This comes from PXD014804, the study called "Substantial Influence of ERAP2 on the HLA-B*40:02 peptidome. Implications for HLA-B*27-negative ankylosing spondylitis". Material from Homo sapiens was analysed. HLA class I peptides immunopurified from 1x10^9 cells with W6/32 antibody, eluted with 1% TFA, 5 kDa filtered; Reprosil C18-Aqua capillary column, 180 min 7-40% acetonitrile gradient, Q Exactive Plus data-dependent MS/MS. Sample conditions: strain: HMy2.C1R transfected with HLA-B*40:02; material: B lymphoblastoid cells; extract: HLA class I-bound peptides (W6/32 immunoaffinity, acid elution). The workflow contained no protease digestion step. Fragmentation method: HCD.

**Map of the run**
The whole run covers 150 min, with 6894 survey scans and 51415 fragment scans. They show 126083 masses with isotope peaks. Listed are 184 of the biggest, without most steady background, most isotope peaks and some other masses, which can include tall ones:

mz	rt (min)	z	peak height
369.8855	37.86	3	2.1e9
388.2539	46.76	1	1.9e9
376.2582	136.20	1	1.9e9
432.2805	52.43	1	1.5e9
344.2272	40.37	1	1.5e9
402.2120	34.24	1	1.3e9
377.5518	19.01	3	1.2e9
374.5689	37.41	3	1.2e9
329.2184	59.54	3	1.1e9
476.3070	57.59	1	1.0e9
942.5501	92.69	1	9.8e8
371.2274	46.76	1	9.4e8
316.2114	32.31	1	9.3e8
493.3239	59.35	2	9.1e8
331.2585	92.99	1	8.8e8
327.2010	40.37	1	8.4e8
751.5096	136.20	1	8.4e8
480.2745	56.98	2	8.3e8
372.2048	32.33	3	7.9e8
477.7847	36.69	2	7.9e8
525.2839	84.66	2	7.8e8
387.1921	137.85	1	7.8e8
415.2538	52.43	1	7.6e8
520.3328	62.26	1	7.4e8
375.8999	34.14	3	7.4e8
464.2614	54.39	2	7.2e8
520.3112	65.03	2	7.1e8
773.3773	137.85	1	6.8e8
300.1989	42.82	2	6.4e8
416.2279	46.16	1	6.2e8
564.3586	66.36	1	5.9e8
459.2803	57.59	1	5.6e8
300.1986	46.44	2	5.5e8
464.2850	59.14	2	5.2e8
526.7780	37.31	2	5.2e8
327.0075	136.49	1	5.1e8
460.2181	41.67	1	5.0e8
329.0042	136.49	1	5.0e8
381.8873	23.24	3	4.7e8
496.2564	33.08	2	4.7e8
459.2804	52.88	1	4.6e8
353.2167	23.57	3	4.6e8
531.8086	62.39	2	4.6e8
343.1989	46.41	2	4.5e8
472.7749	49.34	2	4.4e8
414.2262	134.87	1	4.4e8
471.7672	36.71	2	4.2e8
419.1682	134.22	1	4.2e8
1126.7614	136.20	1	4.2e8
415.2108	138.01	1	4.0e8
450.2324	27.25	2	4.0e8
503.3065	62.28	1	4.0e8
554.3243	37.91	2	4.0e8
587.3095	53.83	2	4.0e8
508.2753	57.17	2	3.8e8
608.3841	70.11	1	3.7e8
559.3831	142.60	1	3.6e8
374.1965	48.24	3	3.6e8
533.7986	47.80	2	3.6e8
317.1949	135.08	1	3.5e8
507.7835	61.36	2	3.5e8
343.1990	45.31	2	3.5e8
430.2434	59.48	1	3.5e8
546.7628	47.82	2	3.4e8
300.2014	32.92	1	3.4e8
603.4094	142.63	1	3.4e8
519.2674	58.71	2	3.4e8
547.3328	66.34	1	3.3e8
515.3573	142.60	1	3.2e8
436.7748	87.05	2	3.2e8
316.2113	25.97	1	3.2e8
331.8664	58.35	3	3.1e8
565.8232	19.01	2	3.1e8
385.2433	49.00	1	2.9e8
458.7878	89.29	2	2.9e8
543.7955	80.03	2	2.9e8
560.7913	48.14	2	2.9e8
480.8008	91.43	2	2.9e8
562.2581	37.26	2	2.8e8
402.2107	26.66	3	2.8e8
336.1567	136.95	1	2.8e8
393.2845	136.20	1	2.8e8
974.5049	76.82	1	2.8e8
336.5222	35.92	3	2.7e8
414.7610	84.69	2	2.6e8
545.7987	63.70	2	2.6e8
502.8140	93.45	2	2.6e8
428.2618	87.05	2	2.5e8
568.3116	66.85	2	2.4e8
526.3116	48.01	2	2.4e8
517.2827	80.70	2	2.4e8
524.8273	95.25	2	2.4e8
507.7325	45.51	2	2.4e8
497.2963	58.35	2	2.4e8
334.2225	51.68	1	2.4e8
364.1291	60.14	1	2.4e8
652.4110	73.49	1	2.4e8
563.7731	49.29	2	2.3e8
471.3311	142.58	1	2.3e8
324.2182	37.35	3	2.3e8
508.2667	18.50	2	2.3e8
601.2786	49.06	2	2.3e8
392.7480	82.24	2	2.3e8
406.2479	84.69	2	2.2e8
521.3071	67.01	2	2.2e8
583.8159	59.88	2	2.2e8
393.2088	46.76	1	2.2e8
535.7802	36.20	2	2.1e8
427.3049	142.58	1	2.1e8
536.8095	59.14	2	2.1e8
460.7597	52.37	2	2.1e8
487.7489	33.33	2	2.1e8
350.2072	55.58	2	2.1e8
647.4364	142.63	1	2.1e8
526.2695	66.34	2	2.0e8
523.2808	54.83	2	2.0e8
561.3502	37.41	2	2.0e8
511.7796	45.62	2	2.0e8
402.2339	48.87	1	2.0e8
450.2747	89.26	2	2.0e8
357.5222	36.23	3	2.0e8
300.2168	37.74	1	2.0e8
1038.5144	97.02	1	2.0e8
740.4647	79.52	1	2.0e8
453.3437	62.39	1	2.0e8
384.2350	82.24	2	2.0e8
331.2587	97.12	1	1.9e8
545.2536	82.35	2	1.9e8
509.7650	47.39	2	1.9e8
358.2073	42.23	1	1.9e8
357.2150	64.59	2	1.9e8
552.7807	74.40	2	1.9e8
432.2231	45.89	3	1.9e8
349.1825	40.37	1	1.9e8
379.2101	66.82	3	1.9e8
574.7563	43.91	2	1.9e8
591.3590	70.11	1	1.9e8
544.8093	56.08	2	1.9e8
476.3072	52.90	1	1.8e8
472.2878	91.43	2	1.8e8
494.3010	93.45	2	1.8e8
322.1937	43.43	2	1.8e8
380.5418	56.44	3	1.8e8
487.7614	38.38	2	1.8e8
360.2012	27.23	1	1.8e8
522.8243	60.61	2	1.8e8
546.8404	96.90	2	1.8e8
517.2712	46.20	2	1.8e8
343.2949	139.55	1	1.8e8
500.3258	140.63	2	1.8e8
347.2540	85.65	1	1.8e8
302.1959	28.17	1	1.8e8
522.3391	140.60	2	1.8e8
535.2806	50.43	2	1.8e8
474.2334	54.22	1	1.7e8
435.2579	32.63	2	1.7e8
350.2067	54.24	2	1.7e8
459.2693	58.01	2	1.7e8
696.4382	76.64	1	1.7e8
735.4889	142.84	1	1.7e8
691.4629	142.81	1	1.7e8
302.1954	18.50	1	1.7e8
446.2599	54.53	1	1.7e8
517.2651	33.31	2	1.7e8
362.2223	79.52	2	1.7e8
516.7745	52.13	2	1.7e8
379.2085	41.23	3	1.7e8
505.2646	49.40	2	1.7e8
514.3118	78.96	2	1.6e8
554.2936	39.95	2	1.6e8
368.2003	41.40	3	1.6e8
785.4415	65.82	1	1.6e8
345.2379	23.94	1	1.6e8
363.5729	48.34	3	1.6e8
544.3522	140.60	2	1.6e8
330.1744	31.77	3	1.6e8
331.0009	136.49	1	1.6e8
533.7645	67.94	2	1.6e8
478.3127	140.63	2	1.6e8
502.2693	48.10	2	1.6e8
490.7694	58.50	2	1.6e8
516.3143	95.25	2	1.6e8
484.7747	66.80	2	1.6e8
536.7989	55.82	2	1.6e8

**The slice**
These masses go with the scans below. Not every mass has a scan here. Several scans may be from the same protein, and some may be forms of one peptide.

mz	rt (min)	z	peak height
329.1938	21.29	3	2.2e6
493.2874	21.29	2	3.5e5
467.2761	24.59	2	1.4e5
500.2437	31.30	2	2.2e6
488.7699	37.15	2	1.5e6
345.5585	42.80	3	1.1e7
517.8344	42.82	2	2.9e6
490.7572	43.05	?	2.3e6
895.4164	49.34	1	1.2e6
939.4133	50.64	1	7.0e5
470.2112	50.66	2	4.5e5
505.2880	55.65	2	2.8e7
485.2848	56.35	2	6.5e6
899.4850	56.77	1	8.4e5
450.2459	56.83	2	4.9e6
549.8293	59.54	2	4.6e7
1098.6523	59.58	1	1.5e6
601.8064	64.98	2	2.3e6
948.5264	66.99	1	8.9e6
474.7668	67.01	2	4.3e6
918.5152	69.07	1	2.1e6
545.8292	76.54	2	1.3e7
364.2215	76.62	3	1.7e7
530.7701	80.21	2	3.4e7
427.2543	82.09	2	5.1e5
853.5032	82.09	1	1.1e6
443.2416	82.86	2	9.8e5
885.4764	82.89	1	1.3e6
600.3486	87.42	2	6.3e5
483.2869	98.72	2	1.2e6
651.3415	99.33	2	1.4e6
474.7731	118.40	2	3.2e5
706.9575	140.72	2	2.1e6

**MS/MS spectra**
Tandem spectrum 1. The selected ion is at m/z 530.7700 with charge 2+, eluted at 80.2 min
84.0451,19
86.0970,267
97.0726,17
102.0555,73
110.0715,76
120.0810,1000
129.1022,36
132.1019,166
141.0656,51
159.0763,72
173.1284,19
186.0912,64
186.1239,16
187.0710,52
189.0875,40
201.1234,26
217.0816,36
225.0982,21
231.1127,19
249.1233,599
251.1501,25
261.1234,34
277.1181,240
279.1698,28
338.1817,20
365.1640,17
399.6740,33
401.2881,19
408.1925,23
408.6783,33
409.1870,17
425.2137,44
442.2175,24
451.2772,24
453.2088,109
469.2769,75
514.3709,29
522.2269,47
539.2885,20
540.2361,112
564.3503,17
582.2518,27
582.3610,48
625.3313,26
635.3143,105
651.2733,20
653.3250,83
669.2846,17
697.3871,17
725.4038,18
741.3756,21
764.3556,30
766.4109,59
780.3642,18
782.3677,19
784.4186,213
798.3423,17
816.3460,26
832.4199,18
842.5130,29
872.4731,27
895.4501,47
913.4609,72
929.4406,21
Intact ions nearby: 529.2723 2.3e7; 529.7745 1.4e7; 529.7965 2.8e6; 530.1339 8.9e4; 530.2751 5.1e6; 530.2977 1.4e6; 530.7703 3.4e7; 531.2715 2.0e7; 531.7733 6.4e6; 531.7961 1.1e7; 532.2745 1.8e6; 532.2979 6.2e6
Peptide call: FESDLHSLL [99%]
Protein: Cell division cycle protein 20 homolog (CDC20, Q12834)
Peak assignments: 120.0810 is imm. F, 249.1233 is a2, 86.0970 is imm. L/I, 277.1181 is b2, 784.4186 is y7, 132.1019 is y1, 453.2088 is int SDLH, 110.0715 is imm. H, 469.2769 is y4, 102.0555 is imm. E, 913.4609 is y8, 766.4109 is y7-H2O, 582.3610 is y5, 895.4501 is y8-H2O, 189.0875 is int ES-CO, 217.0816 is int ES, 408.6783 is b7++, 399.6740 is b7-H2O++, 201.1234 is int SL, 816.3460 is b7, 251.1501 is int LH, 225.0982 is int HS, 929.4406 is b8, 338.1817 is int LHS, 173.1284 is int SL-CO, 84.0451 is imm. E-H2O, 798.3423 is b7-H2O, 697.3871 is y6, 365.1640 is b6++, 564.3503 is y5-H2O

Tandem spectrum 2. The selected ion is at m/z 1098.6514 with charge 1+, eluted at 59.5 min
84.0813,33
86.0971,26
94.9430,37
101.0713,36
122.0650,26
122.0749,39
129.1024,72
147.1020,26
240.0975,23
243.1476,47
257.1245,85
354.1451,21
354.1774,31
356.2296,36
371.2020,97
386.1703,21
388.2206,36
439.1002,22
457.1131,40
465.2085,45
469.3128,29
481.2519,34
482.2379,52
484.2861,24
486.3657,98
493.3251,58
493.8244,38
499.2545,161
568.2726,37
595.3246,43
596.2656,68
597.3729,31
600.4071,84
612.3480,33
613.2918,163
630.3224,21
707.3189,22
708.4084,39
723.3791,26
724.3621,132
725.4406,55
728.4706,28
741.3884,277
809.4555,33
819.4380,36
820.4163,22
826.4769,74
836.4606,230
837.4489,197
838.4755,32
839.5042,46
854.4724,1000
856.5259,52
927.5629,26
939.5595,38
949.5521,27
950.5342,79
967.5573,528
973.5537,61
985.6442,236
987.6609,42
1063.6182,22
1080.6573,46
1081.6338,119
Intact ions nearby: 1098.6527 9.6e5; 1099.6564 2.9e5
Peptide call: LEQQNKILL [99%]
Protein: Vimentin (VIM, P08670)
Peak assignments: 854.4724 is b7, 967.5573 is b8, 741.3884 is b6, 836.4606 is b7-H2O, 837.4489 is b7-NH3, 613.2918 is b5, 499.2545 is b4, 724.3621 is b6-NH3, 1081.6338 is p-NH3, 486.3657 is y4, 371.2020 is int QNK, 257.1245 is int QQ, 600.4071 is y5, 950.5342 is b8-NH3, 826.4769 is a7, 596.2656 is b5-NH3, 856.5259 is y7, 243.1476 is int NK, 839.5042 is y7-NH3, 939.5595 is a8, 356.2296 is int NKI, 101.0713 is imm. Q, 84.0813 is imm. K-NH3, 469.3128 is int NKIL, 728.4706 is y6, 949.5521 is b8-H2O, 86.0971 is imm. L/I, 723.3791 is b6-H2O, 484.2861 is int QNKI, 386.1703 is int EQQ

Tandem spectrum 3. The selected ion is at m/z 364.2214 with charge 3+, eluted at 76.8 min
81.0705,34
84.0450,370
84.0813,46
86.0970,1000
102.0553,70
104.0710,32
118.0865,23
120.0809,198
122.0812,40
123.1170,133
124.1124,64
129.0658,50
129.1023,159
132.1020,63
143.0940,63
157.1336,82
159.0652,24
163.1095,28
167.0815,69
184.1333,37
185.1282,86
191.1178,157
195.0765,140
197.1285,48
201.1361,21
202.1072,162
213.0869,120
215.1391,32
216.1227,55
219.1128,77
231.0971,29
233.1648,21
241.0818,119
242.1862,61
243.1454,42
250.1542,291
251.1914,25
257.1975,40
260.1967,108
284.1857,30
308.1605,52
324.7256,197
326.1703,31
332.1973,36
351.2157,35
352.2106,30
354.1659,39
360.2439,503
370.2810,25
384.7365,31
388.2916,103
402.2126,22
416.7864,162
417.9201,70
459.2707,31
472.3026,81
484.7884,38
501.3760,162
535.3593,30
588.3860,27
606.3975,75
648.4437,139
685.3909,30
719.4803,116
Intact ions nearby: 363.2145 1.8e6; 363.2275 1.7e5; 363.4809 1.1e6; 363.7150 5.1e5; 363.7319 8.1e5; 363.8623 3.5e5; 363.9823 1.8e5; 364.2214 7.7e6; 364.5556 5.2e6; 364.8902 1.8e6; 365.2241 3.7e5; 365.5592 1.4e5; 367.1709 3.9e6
Peptide call: EEIAFLKKL [99%]
Protein: Vimentin (VIM, P08670)
Peak assignments: 86.0970 is imm. L/I, 360.2439 is y6++, 84.0450 is imm. E-H2O, 120.0809 is imm. F, 324.7256 is y5++, 501.3760 is y4, 416.7864 is y7++, 191.1178 is int AF-CO, 648.4437 is y5, 241.0818 is b2-H2O, 719.4803 is y6, 260.1967 is y2, 388.2916 is y3, 185.1282 is int IA, 157.1336 is int IA-CO, 472.3026 is y8-H2O++, 219.1128 is int AF, 102.0553 is a1, 132.1020 is y1, 242.1862 is y2-H2O, 84.0813 is imm. K-NH3, 257.1975 is int KK, 354.1659 is b3-H2O, 332.1973 is int IAF, 231.0971 is a2, 251.1914 is y4++, 370.2810 is y3-H2O

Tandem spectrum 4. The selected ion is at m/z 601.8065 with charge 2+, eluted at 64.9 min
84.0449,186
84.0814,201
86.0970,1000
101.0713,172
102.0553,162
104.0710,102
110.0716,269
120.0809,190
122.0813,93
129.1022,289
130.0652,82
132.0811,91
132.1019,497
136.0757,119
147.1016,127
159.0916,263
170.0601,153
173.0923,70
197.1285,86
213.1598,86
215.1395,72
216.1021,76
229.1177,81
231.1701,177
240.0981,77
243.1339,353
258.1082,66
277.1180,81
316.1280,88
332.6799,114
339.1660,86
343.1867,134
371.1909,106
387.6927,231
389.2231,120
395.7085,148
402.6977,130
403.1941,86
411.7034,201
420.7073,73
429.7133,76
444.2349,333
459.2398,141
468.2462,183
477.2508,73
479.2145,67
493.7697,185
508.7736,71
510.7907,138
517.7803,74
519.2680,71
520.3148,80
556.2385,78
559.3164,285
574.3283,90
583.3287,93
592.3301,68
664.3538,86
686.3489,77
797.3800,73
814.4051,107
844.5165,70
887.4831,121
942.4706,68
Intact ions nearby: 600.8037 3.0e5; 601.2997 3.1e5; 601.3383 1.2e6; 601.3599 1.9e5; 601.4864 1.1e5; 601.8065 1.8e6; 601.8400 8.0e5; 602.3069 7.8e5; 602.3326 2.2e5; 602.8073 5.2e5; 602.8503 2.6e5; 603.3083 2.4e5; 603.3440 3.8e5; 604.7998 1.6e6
Peptide call: WEKELQQEL [99%]
Protein: Synapse-associated protein 1 (SYAP1, Q96A49)
Peak assignments: 86.0970 is imm. L/I, 132.1019 is y1, 243.1339 is y2-H2O, 159.0916 is imm. W, 84.0814 is imm. K-NH3, 84.0449 is imm. E-H2O, 101.0713 is imm. Q, 102.0553 is imm. E, 887.4831 is y7, 814.4051 is b6, 371.1909 is y3-H2O, 316.1280 is b2, 556.2385 is b4-NH3, 686.3489 is b5, 797.3800 is b6-NH3, 508.7736 is y8++, 942.4706 is b7

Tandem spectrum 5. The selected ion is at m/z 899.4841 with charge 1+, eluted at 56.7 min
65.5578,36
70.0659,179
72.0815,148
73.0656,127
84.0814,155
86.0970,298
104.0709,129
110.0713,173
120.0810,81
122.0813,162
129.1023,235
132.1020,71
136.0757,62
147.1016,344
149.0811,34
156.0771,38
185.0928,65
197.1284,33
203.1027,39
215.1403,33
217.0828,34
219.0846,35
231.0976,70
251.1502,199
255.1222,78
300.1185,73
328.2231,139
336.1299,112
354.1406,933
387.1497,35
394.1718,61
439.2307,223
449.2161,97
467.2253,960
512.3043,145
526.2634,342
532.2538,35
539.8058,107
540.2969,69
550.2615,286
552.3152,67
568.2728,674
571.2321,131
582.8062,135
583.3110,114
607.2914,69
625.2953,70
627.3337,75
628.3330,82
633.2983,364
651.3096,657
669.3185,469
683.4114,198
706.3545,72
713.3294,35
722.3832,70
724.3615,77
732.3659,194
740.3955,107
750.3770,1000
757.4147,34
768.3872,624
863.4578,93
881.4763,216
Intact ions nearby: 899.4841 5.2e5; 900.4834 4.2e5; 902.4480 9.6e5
Peptide call: TDHLTTVL [99%]
Protein: Uncharacterized protein C8orf76 (C8orf76, Q96K31) (or a close relative)
Peak assignments: 750.3770 is b7-H2O, 467.2253 is b4, 354.1406 is b3, 568.2728 is b5, 651.3096 is b6-H2O, 768.3872 is b7, 669.3185 is b6, 86.0970 is imm. L/I, 550.2615 is b5-H2O, 439.2307 is a4, 881.4763 is p-H2O, 251.1502 is int HL, 683.4114 is y6, 110.0713 is imm. H, 72.0815 is imm. V, 740.3955 is a7, 449.2161 is b4-H2O, 132.1020 is y1, 185.0928 is int TT-H2O, 203.1027 is int TT, 217.0828 is b2, 197.1284 is int LT-H2O, 215.1403 is int LT

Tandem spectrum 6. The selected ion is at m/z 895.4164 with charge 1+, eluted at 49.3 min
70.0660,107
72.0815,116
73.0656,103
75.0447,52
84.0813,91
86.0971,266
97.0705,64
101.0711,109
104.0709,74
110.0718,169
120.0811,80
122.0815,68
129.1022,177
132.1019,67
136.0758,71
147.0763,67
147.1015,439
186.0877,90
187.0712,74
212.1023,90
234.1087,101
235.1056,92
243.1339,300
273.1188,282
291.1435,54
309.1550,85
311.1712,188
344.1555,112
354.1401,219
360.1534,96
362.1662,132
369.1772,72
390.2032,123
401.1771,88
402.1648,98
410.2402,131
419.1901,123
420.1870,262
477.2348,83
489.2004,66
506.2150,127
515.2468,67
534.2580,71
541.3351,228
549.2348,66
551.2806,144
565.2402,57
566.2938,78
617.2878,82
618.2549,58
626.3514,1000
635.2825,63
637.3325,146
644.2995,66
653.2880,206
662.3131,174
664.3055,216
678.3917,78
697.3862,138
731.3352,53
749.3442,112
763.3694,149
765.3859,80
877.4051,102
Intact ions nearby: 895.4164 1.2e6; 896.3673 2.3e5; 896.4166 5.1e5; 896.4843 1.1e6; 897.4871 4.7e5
Peptide call: LEFSGQSGA [99%]
Protein: Protein SON (SON, P18583)
Peak assignments: 243.1339 is b2, 273.1188 is int SGQ, 86.0971 is imm. L/I, 420.1870 is int FSGQ, 653.2880 is y7, 662.3131 is b6, 362.1662 is y4, 506.2150 is y6, 390.2032 is b3, 419.1901 is y5, 344.1555 is y4-H2O, 749.3442 is b7, 101.0711 is imm. Q, 877.4051 is p-H2O, 234.1087 is y3, 402.1648 is y5-NH3, 360.1534 is int SGQS, 401.1771 is y5-H2O, 477.2348 is b4, 120.0811 is imm. F, 534.2580 is b5, 147.0763 is y2, 644.2995 is b6-H2O, 489.2004 is y6-NH3, 635.2825 is y7-H2O, 731.3352 is b7-H2O

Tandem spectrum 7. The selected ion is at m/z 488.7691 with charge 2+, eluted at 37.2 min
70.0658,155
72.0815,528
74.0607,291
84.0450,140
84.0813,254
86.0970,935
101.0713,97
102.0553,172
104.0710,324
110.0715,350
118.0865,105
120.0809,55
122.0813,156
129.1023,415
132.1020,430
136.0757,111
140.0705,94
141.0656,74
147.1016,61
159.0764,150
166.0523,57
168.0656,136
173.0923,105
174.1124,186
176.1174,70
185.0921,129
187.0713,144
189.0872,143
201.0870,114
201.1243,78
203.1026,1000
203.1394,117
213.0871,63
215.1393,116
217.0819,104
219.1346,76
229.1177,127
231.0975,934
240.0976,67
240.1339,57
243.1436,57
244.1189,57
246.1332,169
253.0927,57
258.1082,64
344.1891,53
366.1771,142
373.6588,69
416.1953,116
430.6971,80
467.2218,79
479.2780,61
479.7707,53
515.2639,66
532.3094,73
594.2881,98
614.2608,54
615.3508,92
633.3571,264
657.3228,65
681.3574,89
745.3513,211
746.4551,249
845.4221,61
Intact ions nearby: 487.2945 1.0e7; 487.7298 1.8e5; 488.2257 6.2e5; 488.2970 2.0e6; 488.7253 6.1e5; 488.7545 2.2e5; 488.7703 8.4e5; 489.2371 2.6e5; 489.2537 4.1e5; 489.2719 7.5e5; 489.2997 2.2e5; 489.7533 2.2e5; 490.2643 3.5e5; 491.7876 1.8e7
Peptide call: TEITNKSAL [99%]
Protein: N-alpha-acetyltransferase 30 (NAA30, Q147X3)
Peak assignments: 203.1026 is a2, 86.0970 is imm. L/I, 231.0975 is b2, 132.1020 is y1, 74.0607 is a1, 633.3571 is y6, 84.0813 is imm. K-NH3, 102.0553 is imm. E, 159.0764 is int SA, 84.0450 is imm. E-H2O, 203.1394 is y2, 215.1393 is int IT, 615.3508 is y6-H2O, 201.1243 is y4-NH3++, 141.0656 is int SA-H2O, 532.3094 is y5, 213.0871 is b2-H2O, 243.1436 is int NK, 344.1891 is b6++

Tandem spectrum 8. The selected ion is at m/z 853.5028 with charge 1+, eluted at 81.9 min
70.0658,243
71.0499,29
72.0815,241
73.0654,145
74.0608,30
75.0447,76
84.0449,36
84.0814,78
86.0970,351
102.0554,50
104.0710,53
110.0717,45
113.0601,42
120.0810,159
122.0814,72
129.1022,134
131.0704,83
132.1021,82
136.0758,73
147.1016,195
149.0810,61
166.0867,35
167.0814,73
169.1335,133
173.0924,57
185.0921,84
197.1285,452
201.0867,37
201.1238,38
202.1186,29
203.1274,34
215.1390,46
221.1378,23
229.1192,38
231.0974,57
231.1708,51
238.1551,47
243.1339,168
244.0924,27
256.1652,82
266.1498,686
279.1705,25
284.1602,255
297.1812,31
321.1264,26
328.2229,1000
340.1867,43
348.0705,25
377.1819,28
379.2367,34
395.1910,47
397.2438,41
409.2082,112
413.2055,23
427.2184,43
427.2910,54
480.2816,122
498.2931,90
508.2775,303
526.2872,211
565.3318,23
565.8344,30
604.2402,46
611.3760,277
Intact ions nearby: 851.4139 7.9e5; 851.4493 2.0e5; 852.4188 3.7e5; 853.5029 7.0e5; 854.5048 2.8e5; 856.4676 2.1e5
Peptide call: LEPSVPVL [99%]
Protein: Protein SON (SON, P18583)
Peak assignments: 328.2229 is y3, 266.1498 is int PSV-H2O, 197.1285 is int VP, 86.0970 is imm. L/I, 508.2775 is b5-H2O, 611.3760 is y6, 284.1602 is int PSV, 70.0658 is imm. P, 72.0815 is imm. V, 526.2872 is b5, 243.1339 is b2, 169.1335 is int VP-CO, 480.2816 is int PSVPV, 409.2082 is b4-H2O, 498.2931 is a5, 185.0921 is int PS, 132.1021 is y1, 167.0814 is int PS-H2O, 427.2910 is y4, 231.1708 is y2, 102.0554 is imm. E, 215.1390 is a2, 427.2184 is b4, 340.1867 is b3, 84.0449 is imm. E-H2O, 413.2055 is int EPSV

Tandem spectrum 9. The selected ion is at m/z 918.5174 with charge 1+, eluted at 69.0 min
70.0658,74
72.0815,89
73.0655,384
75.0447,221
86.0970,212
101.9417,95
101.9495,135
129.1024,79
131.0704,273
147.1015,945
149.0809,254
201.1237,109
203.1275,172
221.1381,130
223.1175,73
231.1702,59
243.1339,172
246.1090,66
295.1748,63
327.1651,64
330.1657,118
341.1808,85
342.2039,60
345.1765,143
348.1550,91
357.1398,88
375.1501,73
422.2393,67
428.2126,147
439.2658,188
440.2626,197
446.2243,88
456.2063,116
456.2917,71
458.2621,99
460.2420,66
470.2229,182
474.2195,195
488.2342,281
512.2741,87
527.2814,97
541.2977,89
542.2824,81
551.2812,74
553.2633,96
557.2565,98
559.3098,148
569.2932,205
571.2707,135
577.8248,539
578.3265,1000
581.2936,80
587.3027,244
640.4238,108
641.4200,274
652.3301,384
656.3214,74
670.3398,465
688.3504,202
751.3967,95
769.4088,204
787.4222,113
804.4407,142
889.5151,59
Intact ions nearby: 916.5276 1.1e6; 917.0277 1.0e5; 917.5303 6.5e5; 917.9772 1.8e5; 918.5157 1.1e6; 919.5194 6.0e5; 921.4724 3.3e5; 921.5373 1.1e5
Peptide call: LESSAVTVL [99%]
Protein: Protein SON (SON, P18583)
Peak assignments: 670.3398 is b7-H2O, 488.2342 is b5, 587.3027 is b6, 86.0970 is imm. L/I, 569.2932 is b6-H2O, 769.4088 is b8-H2O, 688.3504 is b7, 470.2229 is b5-H2O, 243.1339 is b2, 559.3098 is a6, 345.1765 is int SSAV, 330.1657 is b3, 787.4222 is b8, 72.0815 is imm. V, 375.1501 is int ESSA, 460.2420 is a5, 246.1090 is int SSA, 231.1702 is y2

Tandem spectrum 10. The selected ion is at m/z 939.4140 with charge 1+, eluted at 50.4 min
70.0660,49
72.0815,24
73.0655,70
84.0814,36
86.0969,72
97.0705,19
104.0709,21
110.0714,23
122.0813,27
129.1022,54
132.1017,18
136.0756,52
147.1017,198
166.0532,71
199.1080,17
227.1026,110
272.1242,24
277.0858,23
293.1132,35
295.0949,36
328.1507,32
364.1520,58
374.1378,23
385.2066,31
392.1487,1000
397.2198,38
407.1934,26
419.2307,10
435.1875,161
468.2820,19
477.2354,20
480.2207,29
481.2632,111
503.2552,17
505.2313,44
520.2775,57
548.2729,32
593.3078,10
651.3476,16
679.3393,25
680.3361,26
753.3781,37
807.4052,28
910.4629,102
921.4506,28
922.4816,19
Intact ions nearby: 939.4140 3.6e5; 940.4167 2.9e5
Peptide call: YEAAIPEM[Oxidation] [99%]
Protein: Activating signal cointegrator 1 complex subunit 2 (ASCC2, Q9H1I8)
Peak assignments: 392.1487 is y3, 435.1875 is b4, 227.1026 is int PE, 86.0969 is imm. L/I, 166.0532 is y1, 364.1520 is b3, 520.2775 is a5, 136.0756 is imm. Y, 70.0660 is imm. P, 505.2313 is y4, 295.0949 is y2, 293.1132 is b2, 548.2729 is b5, 328.1507 is y3-CH4SO, 385.2066 is int EAAI, 407.1934 is a4, 272.1242 is int EAA, 277.0858 is y2-H2O, 374.1378 is y3-H2O, 199.1080 is int PE-CO

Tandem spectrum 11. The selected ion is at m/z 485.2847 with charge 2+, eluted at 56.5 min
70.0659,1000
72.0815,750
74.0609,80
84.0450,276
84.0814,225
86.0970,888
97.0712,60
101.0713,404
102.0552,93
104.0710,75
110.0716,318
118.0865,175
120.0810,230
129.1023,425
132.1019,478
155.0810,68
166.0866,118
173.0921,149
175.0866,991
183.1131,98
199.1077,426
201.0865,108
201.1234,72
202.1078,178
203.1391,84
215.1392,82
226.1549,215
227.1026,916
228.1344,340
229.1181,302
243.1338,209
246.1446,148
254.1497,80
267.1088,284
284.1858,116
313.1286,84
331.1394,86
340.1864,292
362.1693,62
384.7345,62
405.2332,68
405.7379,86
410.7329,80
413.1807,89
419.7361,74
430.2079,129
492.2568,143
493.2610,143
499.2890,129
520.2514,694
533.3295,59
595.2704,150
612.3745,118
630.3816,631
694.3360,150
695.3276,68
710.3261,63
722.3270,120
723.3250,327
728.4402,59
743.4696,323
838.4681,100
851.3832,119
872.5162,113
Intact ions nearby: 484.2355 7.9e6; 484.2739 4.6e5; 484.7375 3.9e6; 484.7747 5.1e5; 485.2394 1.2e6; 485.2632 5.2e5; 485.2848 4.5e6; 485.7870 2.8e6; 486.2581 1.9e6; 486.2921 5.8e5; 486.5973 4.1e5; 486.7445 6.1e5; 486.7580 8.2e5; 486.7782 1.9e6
Peptide call: PELPKTTAL [95%]
Protein: Protein SON (SON, P18583)
Peak assignments: 70.0659 is imm. P, 227.1026 is b2, 86.0970 is imm. L/I, 630.3816 is y6, 132.1019 is y1, 199.1077 is a2, 743.4696 is y7, 340.1864 is b3, 84.0450 is imm. E-H2O, 84.0814 is imm. K-NH3, 499.2890 is int PKTTA, 612.3745 is y6-H2O, 872.5162 is y8, 838.4681 is b8, 102.0552 is imm. E, 203.1391 is y2, 410.7329 is b8-H2O++, 74.0609 is imm. T, 419.7361 is b8++, 405.2332 is y4, 533.3295 is y5

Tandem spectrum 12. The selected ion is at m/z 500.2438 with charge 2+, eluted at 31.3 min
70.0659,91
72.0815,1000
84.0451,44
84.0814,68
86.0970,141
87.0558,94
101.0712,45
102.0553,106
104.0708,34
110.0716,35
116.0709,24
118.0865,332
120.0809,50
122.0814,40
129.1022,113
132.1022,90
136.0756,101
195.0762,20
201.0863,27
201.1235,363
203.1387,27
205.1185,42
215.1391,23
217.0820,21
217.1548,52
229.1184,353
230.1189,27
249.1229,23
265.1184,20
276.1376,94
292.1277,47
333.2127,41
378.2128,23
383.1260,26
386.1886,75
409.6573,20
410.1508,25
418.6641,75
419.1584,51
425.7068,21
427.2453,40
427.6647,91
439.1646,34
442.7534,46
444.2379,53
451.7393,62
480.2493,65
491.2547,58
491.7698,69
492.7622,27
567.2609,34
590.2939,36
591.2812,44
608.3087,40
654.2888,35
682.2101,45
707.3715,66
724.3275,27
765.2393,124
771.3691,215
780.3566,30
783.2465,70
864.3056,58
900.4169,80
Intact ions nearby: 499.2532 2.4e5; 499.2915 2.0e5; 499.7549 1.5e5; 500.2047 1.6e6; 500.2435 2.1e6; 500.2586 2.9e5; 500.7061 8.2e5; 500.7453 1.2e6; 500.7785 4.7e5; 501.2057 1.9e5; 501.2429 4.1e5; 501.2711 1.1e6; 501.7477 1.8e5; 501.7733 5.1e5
Peptide call: VEYQM[Oxidation]KSV [99%]
Protein: Protein SON (SON, P18583)
Peak assignments: 72.0815 is imm. V, 201.1235 is a2, 229.1184 is b2, 118.0865 is y1, 771.3691 is y6, 102.0553 is imm. E, 136.0756 is imm. Y, 276.1376 is int M[Oxidation]K, 900.4169 is y7, 386.1886 is y6++, 84.0814 is imm. K-NH3, 707.3715 is y6-CH4SO, 480.2493 is y4, 292.1277 is int YQ, 101.0712 is imm. Q, 591.2812 is y5-NH3, 84.0451 is imm. E-H2O, 205.1185 is y2, 333.2127 is y3, 608.3087 is y5, 590.2939 is y5-H2O, 567.2609 is int YQM[Oxidation]K, 439.1646 is int YQM[Oxidation]

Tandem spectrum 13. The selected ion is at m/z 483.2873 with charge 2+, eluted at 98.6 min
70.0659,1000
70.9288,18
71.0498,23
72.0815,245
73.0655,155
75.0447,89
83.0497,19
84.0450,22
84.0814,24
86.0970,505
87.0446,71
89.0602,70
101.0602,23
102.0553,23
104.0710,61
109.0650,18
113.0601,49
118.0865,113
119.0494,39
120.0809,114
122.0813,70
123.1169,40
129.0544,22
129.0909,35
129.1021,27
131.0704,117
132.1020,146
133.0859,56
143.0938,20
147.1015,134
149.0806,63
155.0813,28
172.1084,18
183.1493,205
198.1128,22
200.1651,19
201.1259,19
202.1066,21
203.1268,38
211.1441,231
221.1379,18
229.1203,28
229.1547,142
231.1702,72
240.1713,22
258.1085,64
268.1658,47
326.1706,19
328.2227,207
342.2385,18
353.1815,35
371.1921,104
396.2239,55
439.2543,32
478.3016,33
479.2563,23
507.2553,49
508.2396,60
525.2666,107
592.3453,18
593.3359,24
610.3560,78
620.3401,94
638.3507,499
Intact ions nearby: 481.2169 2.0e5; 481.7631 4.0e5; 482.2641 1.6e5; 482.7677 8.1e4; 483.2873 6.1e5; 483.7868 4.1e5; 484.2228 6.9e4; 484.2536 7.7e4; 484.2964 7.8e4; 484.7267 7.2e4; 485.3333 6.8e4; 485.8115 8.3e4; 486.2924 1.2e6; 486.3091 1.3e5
Peptide call: QELPGLPLV [99%]
Protein: Protein SON (SON, P18583)
Peak assignments: 70.0659 is imm. P, 86.0970 is imm. L/I, 638.3507 is b6, 72.0815 is imm. V, 211.1441 is int LP, 328.2227 is y3, 183.1493 is int LP-CO, 118.0865 is y1, 525.2666 is b5, 371.1921 is b3, 620.3401 is b6-H2O, 610.3560 is a6, 231.1702 is y2, 258.1085 is b2, 508.2396 is b5-NH3, 507.2553 is b5-H2O, 268.1658 is int LPG, 353.1815 is b3-H2O, 478.3016 is int PGLPL, 155.0813 is int PG, 102.0553 is imm. E, 84.0450 is imm. E-H2O

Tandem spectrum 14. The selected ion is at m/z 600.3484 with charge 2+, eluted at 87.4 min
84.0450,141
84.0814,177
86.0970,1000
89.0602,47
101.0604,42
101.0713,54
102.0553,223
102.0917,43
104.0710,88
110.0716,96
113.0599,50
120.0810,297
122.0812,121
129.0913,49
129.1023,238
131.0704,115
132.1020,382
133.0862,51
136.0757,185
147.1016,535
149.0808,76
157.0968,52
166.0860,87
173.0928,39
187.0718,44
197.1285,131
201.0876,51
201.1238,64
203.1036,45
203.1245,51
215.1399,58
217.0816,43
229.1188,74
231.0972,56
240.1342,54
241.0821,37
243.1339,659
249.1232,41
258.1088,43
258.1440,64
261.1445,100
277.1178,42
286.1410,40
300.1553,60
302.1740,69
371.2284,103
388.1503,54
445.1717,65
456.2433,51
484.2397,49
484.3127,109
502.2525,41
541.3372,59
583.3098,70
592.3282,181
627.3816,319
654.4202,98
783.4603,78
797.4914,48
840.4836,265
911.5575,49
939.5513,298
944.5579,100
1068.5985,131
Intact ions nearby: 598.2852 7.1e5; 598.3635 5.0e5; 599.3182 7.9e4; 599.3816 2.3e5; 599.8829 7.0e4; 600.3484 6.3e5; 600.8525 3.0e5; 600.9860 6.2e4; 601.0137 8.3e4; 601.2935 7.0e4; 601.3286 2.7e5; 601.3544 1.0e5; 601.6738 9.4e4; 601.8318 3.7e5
Peptide call: KEIIGLEGVEL [99%]
Protein: CDK5 and ABL1 enzyme substrate 1 (CABLES1, Q8TDN4)
Peak assignments: 86.0970 is imm. L/I, 243.1339 is y2-H2O, 132.1020 is y1, 939.5513 is b9, 840.4836 is b8, 129.1023 is int GV-CO, 102.0553 is imm. E, 84.0814 is imm. K-NH3, 84.0450 is imm. E-H2O, 1068.5985 is b10, 484.3127 is b4, 371.2284 is b3, 261.1445 is y2, 654.4202 is b6, 783.4603 is b7, 229.1188 is int VE, 258.1440 is b2, 201.1238 is int VE-CO, 300.1553 is int GLE, 541.3372 is b5, 240.1342 is b2-H2O, 157.0968 is int GV, 911.5575 is a9, 187.0718 is int EG, 286.1410 is int EGV

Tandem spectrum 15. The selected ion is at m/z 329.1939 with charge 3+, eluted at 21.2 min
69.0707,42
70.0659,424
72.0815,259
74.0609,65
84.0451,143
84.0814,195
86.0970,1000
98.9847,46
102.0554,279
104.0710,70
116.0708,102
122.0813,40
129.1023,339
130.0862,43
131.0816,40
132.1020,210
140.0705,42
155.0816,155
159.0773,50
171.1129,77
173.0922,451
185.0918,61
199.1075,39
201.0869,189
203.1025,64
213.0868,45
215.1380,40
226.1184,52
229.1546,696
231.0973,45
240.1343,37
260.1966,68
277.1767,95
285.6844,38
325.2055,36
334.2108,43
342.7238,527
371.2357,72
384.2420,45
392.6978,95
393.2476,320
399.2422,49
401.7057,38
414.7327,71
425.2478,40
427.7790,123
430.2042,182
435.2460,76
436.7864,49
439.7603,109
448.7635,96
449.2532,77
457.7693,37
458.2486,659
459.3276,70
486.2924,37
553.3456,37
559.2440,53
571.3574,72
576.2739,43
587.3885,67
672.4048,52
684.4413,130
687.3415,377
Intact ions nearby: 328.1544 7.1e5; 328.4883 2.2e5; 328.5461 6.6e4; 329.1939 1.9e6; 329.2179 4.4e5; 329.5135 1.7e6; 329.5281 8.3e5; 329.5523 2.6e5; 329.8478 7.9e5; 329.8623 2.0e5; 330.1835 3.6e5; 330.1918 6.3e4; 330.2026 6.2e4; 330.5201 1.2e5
Peptide call: AETPQAKKI [99%]
Protein: Nucleolar and coiled-body phosphoprotein 1 (NOLC1, Q14978)
Peak assignments: 86.0970 is imm. L/I, 342.7238 is y6++, 173.0922 is a2, 70.0659 is imm. P, 393.2476 is y7++, 102.0554 is imm. E, 132.1020 is y1, 84.0814 is imm. K-NH3, 201.0869 is b2, 84.0451 is imm. E-H2O, 684.4413 is y6, 448.7635 is y8-H2O++, 449.2532 is y8-NH3++, 171.1129 is int TP-CO, 459.3276 is y4, 260.1966 is y2, 587.3885 is y5, 74.0609 is imm. T, 203.1025 is int ET-CO, 226.1184 is int PQ, 384.2420 is y7-H2O++, 231.0973 is int ET, 213.0868 is int ET-H2O, 334.2108 is y6-NH3++, 425.2478 is int PQAK, 199.1075 is int TP, 285.6844 is y5-NH3++, 457.7693 is y8++, 553.3456 is int PQAKK

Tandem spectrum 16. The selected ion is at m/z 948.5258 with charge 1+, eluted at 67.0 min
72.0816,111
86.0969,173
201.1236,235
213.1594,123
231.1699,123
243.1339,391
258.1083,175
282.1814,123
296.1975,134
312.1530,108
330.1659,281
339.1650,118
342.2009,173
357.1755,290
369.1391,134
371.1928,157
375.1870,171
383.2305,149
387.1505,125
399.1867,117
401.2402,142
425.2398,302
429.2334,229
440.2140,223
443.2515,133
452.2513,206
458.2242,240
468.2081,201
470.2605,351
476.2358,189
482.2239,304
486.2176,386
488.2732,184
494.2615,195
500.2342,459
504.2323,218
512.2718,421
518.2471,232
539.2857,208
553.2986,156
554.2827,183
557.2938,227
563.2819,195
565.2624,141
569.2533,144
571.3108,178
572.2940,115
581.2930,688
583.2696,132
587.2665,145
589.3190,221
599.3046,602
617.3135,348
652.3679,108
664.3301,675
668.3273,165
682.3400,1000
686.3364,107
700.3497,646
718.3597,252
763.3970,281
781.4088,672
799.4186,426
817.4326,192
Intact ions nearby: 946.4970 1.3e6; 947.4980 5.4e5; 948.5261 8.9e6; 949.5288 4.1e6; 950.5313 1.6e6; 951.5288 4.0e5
Peptide call: LESSTVTVL [99%]
Protein: Protein SON (SON, P18583)
Peak assignments: 700.3497 is b7-H2O, 599.3046 is b6-H2O, 500.2342 is b5-H2O, 799.4186 is b8-H2O, 243.1339 is b2, 617.3135 is b6, 330.1659 is b3, 718.3597 is b7, 518.2471 is b5, 589.3190 is a6, 817.4326 is b8, 86.0969 is imm. L/I, 375.1870 is int SSTV, 401.2402 is int TVTV, 213.1594 is y2-H2O, 231.1699 is y2, 399.1867 is b4-H2O, 72.0816 is imm. V

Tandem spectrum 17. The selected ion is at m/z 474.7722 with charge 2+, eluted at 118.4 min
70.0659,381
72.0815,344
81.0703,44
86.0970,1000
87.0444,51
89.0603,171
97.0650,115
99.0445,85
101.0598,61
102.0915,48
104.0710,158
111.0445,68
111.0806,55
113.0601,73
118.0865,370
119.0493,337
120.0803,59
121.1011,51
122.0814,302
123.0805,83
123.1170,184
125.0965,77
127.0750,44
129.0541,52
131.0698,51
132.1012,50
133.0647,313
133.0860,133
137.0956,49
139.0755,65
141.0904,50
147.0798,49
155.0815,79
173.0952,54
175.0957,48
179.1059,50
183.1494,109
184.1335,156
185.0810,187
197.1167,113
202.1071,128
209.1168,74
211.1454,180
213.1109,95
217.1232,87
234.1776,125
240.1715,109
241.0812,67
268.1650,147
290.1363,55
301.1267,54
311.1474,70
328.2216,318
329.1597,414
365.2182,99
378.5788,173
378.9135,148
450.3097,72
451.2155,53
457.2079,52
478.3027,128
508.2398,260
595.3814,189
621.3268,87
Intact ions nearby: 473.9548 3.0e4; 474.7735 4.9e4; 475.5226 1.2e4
Against scan 13, the neutral mass is about 17.03 Da lighter. Recurring here: that scan's y1 and y3. Shifted by that mass: that scan's b2 to 241.0812, b5 to 508.2398, b6 to 621.3268.
Peptide call: [Gln->pyro-Glu]-QELPGLPLV [99%]
Protein: Protein SON (SON, P18583)
Peak assignments: 86.0970 is imm. L/I, 70.0659 is imm. P, 118.0865 is y1, 72.0815 is imm. V, 328.2216 is y3, 508.2398 is b5, 595.3814 is y6, 268.1650 is int LPG, 478.3027 is int PGLPL, 365.2182 is int PGLP, 621.3268 is b6, 241.0812 is b2, 451.2155 is b4

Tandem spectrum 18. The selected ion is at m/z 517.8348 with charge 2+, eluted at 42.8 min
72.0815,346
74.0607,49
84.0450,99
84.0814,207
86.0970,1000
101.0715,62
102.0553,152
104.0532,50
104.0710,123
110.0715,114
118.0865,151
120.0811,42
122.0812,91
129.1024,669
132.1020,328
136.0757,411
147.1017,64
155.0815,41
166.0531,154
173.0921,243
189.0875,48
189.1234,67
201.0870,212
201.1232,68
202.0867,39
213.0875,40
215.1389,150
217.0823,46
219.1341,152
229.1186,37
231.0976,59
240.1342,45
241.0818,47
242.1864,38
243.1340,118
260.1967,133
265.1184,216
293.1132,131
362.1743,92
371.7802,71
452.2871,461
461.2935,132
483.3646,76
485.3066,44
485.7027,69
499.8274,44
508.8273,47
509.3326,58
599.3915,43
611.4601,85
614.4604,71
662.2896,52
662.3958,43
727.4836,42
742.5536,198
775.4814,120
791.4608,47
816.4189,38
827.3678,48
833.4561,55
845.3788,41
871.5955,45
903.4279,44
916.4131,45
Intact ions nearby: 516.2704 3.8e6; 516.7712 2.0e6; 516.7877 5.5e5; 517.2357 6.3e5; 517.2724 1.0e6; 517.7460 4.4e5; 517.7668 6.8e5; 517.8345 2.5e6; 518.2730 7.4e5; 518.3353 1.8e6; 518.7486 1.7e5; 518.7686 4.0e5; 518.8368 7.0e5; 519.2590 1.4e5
Peptide call: YEKKLLKL [99%]
Protein: Lamina-associated polypeptide 2, isoform alpha (TMPO, P42166)
Peak assignments: 86.0970 is imm. L/I, 452.2871 is b7++, 136.0757 is imm. Y, 132.1020 is y1, 265.1184 is a2, 84.0814 is imm. K-NH3, 742.5536 is y6, 102.0553 is imm. E, 260.1967 is y2, 293.1132 is b2, 84.0450 is imm. E-H2O, 483.3646 is int KKLL, 371.7802 is y6++, 614.4604 is y5, 509.3326 is p-H2O++ isotope, 508.8273 is p-H2O++, 871.5955 is y7, 242.1864 is y2-H2O

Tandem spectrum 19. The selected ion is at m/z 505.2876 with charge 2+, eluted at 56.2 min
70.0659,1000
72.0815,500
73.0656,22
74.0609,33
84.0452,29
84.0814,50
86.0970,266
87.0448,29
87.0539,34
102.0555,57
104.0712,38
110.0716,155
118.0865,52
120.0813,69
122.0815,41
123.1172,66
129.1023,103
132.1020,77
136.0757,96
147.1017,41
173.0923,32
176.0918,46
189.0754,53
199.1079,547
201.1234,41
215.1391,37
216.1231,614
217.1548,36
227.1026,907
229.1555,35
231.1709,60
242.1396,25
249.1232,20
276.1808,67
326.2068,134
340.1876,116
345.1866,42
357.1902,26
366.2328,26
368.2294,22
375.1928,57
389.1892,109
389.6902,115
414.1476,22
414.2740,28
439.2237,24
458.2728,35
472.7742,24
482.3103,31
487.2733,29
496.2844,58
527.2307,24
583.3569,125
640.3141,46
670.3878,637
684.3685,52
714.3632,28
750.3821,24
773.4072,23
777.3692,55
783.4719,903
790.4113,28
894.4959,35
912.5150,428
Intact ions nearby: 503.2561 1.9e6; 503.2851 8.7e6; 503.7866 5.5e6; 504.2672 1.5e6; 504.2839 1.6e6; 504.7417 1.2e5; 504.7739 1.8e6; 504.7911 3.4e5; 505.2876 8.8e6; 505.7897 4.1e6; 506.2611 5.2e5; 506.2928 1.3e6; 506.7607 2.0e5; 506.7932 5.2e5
Peptide call: PEISTRPPL [99%]
Protein: Lamina-associated polypeptide 2, isoform alpha (TMPO, P42166)
Peak assignments: 70.0659 is imm. P, 227.1026 is b2, 783.4719 is y7, 670.3878 is y6, 199.1079 is a2, 912.5150 is y8, 86.0970 is imm. L/I, 326.2068 is y3, 583.3569 is y5, 340.1876 is b3, 132.1020 is y1, 496.2844 is p-H2O++, 102.0555 is imm. E, 684.3685 is b6, 345.1866 is int STR, 201.1234 is int IS, 458.2728 is int ISTR, 229.1555 is y2, 74.0609 is imm. T, 482.3103 is y4, 84.0452 is imm. E-H2O

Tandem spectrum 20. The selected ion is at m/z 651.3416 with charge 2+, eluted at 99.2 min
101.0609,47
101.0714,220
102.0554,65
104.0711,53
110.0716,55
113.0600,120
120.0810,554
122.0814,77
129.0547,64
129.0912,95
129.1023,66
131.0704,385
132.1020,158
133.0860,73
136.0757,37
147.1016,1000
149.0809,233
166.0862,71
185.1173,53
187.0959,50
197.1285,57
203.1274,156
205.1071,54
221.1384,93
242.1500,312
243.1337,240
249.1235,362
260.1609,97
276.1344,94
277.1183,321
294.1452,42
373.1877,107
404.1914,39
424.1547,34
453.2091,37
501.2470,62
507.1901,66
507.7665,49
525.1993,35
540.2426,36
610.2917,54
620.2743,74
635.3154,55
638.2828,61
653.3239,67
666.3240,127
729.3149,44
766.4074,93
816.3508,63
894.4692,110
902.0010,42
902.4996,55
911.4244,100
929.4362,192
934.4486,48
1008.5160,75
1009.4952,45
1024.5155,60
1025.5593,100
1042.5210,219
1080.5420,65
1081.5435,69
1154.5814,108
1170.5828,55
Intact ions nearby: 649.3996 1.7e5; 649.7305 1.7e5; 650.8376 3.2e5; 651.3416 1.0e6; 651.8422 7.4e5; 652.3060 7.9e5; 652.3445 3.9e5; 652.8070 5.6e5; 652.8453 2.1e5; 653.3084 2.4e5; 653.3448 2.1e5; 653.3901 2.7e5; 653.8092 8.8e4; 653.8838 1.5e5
Against scan 1, the neutral mass is about 241.14 Da heavier. The peaks in common include that scan's b2, b7, b8 and y1. Shifted by that mass: scan 1's y7 to 1025.5593 (y9 here).
Peptide call: FESDLHSLLQL [99%]
Protein: Cell division cycle protein 20 homolog (CDC20, Q12834)
Peak assignments: 120.0810 is imm. F, 249.1235 is a2, 277.1183 is b2, 242.1500 is y2-H2O, 243.1337 is y2-NH3, 101.0714 is imm. Q, 1042.5210 is b9, 929.4362 is b8, 132.1020 is y1, 1025.5593 is y9, 911.4244 is b8-H2O, 260.1609 is y2, 102.0554 is imm. E, 816.3508 is b7, 1024.5155 is b9-H2O, 1170.5828 is b10, 110.0716 is imm. H, 729.3149 is b6, 453.2091 is int SDLH
Probable second peptide in the scan: FEM[Oxidation]TLPFQQF, charge 2, m/z 652.31; its peaks: 166.0862 is y1, 294.1452 is y2, 424.1547 is b3, 525.1993 is b4, 638.2828 is b5, 666.3240 is y5

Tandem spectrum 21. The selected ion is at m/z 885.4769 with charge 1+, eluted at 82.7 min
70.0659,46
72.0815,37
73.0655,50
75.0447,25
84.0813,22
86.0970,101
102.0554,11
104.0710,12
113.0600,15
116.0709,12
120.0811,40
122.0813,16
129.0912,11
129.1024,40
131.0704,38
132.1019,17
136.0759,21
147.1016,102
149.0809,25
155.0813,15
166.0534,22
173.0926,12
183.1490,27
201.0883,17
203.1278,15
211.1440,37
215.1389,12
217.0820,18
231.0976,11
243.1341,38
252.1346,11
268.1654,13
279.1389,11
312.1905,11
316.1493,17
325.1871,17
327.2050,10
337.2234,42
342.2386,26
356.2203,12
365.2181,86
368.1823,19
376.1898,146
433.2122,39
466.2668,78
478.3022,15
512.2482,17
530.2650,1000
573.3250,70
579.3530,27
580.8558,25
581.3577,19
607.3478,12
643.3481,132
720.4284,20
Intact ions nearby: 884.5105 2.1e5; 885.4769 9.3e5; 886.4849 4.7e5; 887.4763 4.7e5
Peptide call: LELPGPLM[Oxidation] [99%]
Protein: Protein SON (SON, P18583)
Peak assignments: 530.2650 is y5, 376.1898 is y3, 643.3481 is y6, 86.0970 is imm. L/I, 365.2181 is int LPGP, 466.2668 is y5-CH4SO, 70.0659 is imm. P, 433.2122 is y4, 243.1341 is b2, 211.1440 is int LP, 183.1490 is int LP-CO, 579.3530 is a6, 166.0534 is y1, 720.4284 is b7, 155.0813 is int PG, 268.1654 is int LPG, 215.1389 is a2, 356.2203 is b3, 607.3478 is b6, 252.1346 is int PGP, 312.1905 is y3-CH4SO, 279.1389 is y2, 102.0554 is imm. E

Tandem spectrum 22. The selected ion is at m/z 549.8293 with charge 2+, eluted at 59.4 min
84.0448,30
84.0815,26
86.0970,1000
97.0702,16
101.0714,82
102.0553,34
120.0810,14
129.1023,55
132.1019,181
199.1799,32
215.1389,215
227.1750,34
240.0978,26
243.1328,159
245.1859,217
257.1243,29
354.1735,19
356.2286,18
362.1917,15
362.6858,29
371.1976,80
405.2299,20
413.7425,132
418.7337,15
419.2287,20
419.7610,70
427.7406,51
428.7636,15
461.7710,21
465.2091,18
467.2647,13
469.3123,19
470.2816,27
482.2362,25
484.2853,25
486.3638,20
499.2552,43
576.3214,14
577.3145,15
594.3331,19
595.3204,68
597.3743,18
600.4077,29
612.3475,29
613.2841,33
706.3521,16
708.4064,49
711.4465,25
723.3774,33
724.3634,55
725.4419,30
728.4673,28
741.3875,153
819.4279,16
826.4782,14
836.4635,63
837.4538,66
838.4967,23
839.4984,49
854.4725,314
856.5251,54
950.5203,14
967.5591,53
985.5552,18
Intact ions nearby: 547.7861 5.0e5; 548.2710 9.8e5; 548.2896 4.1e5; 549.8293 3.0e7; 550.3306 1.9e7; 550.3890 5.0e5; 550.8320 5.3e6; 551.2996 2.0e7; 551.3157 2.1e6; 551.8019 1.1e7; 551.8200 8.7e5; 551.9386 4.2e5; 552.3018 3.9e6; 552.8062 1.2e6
Same neutral mass as scan 2, in a different charge state and at about the same time. Shared peaks include that scan's b4, b6, b7, b8, y4, y5, y6 and y7.
Peptide call: LEQQNKILL [99%]
Protein: Vimentin (VIM, P08670)
Peak assignments: 86.0970 is imm. L/I, 854.4725 is b7, 245.1859 is y2, 215.1389 is a2, 132.1019 is y1, 243.1328 is b2, 741.3875 is b6, 101.0714 is imm. Q, 371.1976 is b3, 837.4538 is b7-NH3, 836.4635 is b7-H2O, 724.3634 is b6-NH3, 856.5251 is y7, 967.5591 is b8, 427.7406 is b7++, 839.4984 is y7-NH3, 499.2552 is b4, 227.1750 is y2-H2O, 102.0553 is imm. E, 723.3774 is b6-H2O, 84.0448 is imm. E-H2O, 600.4077 is y5, 257.1243 is int QQ, 362.6858 is b6-NH3++, 728.4673 is y6, 84.0815 is imm. K-NH3, 711.4465 is y6-NH3, 484.2853 is b8++, 419.2287 is b7-NH3++, 486.3638 is y4, 469.3123 is int NKIL, 356.2286 is y6-NH3++, 985.5552 is y8, 428.7636 is y7++, 362.1917 is b6-H2O++, 418.7337 is b7-H2O++, 950.5203 is b8-NH3, 826.4782 is a7

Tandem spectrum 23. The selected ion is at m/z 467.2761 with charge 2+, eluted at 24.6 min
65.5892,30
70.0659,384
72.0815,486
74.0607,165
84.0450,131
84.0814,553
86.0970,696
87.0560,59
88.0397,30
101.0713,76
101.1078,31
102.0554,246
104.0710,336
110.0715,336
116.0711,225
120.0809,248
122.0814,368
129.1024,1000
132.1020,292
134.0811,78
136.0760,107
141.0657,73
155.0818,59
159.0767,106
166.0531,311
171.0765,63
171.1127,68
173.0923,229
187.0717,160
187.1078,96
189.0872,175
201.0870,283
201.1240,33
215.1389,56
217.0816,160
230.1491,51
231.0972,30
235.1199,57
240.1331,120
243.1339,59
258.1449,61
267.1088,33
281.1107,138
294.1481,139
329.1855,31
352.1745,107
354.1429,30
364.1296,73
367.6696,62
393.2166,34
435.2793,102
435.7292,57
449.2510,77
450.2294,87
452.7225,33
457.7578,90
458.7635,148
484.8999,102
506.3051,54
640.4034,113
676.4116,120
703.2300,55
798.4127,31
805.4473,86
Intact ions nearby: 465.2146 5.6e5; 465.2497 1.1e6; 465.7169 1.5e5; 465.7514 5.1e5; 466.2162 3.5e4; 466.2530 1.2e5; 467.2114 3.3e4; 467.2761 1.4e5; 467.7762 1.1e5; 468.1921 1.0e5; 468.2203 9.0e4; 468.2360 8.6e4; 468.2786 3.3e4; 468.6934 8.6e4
Peptide call: KEAVLVKM[Oxidation] [99%]
Protein: Glucocorticoid modulatory element-binding protein 2 (GMEB2, Q9UKD1)
Peak assignments: 86.0970 is imm. L/I, 84.0814 is imm. K-NH3, 72.0815 is imm. V, 166.0531 is y1, 102.0554 is imm. E, 458.7635 is p-NH3++, 294.1481 is y2, 84.0450 is imm. E-H2O, 240.1331 is b2-H2O, 676.4116 is y6, 640.4034 is b6, 435.2793 is p-CH4SO++, 805.4473 is y7, 258.1449 is b2, 506.3051 is y4, 230.1491 is a2, 393.2166 is y3, 101.1078 is a1, 329.1855 is b3

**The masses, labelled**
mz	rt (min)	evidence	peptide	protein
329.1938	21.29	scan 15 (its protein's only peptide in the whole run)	AETPQAKKI	NOLC1 (rests on one peptide)
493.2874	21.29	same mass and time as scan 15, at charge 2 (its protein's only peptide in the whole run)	AETPQAKKI	NOLC1 (rests on one peptide)
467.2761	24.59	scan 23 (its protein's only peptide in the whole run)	KEAVLVKM[Oxidation]	GMEB2 (rests on one peptide)
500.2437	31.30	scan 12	VEYQM[Oxidation]KSV	SON
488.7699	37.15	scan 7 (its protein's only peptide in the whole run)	TEITNKSAL	NAA30 (rests on one peptide)
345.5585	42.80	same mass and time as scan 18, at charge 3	YEKKLLKL	TMPO
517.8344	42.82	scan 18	YEKKLLKL	TMPO
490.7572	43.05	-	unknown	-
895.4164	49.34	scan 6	LEFSGQSGA	SON
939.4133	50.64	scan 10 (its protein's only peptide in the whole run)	YEAAIPEM[Oxidation]	ASCC2 (rests on one peptide)
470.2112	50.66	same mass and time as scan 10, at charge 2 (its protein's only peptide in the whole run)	YEAAIPEM[Oxidation]	ASCC2 (rests on one peptide)
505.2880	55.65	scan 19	PEISTRPPL	TMPO
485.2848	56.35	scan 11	PELPKTTAL	SON
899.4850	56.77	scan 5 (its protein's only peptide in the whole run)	TDHLTTVL	C8orf76 (or a close relative) (rests on one peptide)
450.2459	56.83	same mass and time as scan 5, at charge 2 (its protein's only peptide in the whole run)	TDHLTTVL	C8orf76 (or a close relative) (rests on one peptide)
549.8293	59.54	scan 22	LEQQNKILL	VIM
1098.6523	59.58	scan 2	LEQQNKILL	VIM
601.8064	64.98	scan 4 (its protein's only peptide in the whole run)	WEKELQQEL	SYAP1 (rests on one peptide)
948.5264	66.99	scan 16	LESSTVTVL	SON
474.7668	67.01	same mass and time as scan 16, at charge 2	LESSTVTVL	SON
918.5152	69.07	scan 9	LESSAVTVL	SON
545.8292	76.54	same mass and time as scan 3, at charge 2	EEIAFLKKL	VIM
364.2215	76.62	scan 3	EEIAFLKKL	VIM
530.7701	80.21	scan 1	FESDLHSLL	CDC20
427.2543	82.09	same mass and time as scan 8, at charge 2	LEPSVPVL	SON
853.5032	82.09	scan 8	LEPSVPVL	SON
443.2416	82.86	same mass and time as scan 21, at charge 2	LELPGPLM[Oxidation]	SON
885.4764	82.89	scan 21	LELPGPLM[Oxidation]	SON
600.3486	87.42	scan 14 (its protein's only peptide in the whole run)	KEIIGLEGVEL	CABLES1 (rests on one peptide)
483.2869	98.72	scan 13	QELPGLPLV	SON
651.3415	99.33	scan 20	FESDLHSLLQL	CDC20
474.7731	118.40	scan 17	[Gln->pyro-Glu]-QELPGLPLV	SON
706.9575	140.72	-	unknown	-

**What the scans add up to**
- Scans 1 and 20: 2 peptides of Cell division cycle protein 20 homolog (CDC20, Q12834). These scans cover residues 6-16 of its 499 residues.
- Scans 2, 3 and 22: 2 peptides of Vimentin (VIM, P08670). These scans cover residues 124-132 and 229-237 of its 466 residues.
- Scans 6, 8, 9, 11, 12, 13, 16, 17 and 21: 8 peptides of Protein SON (SON, P18583). These scans cover residues 268-275, 362-370, 477-485, 594-601, 606-614, 1360-1376 and 1413-1420 of its 2426 residues.
- Scans 18 and 19: 2 peptides of Lamina-associated polypeptide 2, isoform alpha (TMPO, P42166). These scans cover residues 142-149 and 225-233 of its 694 residues.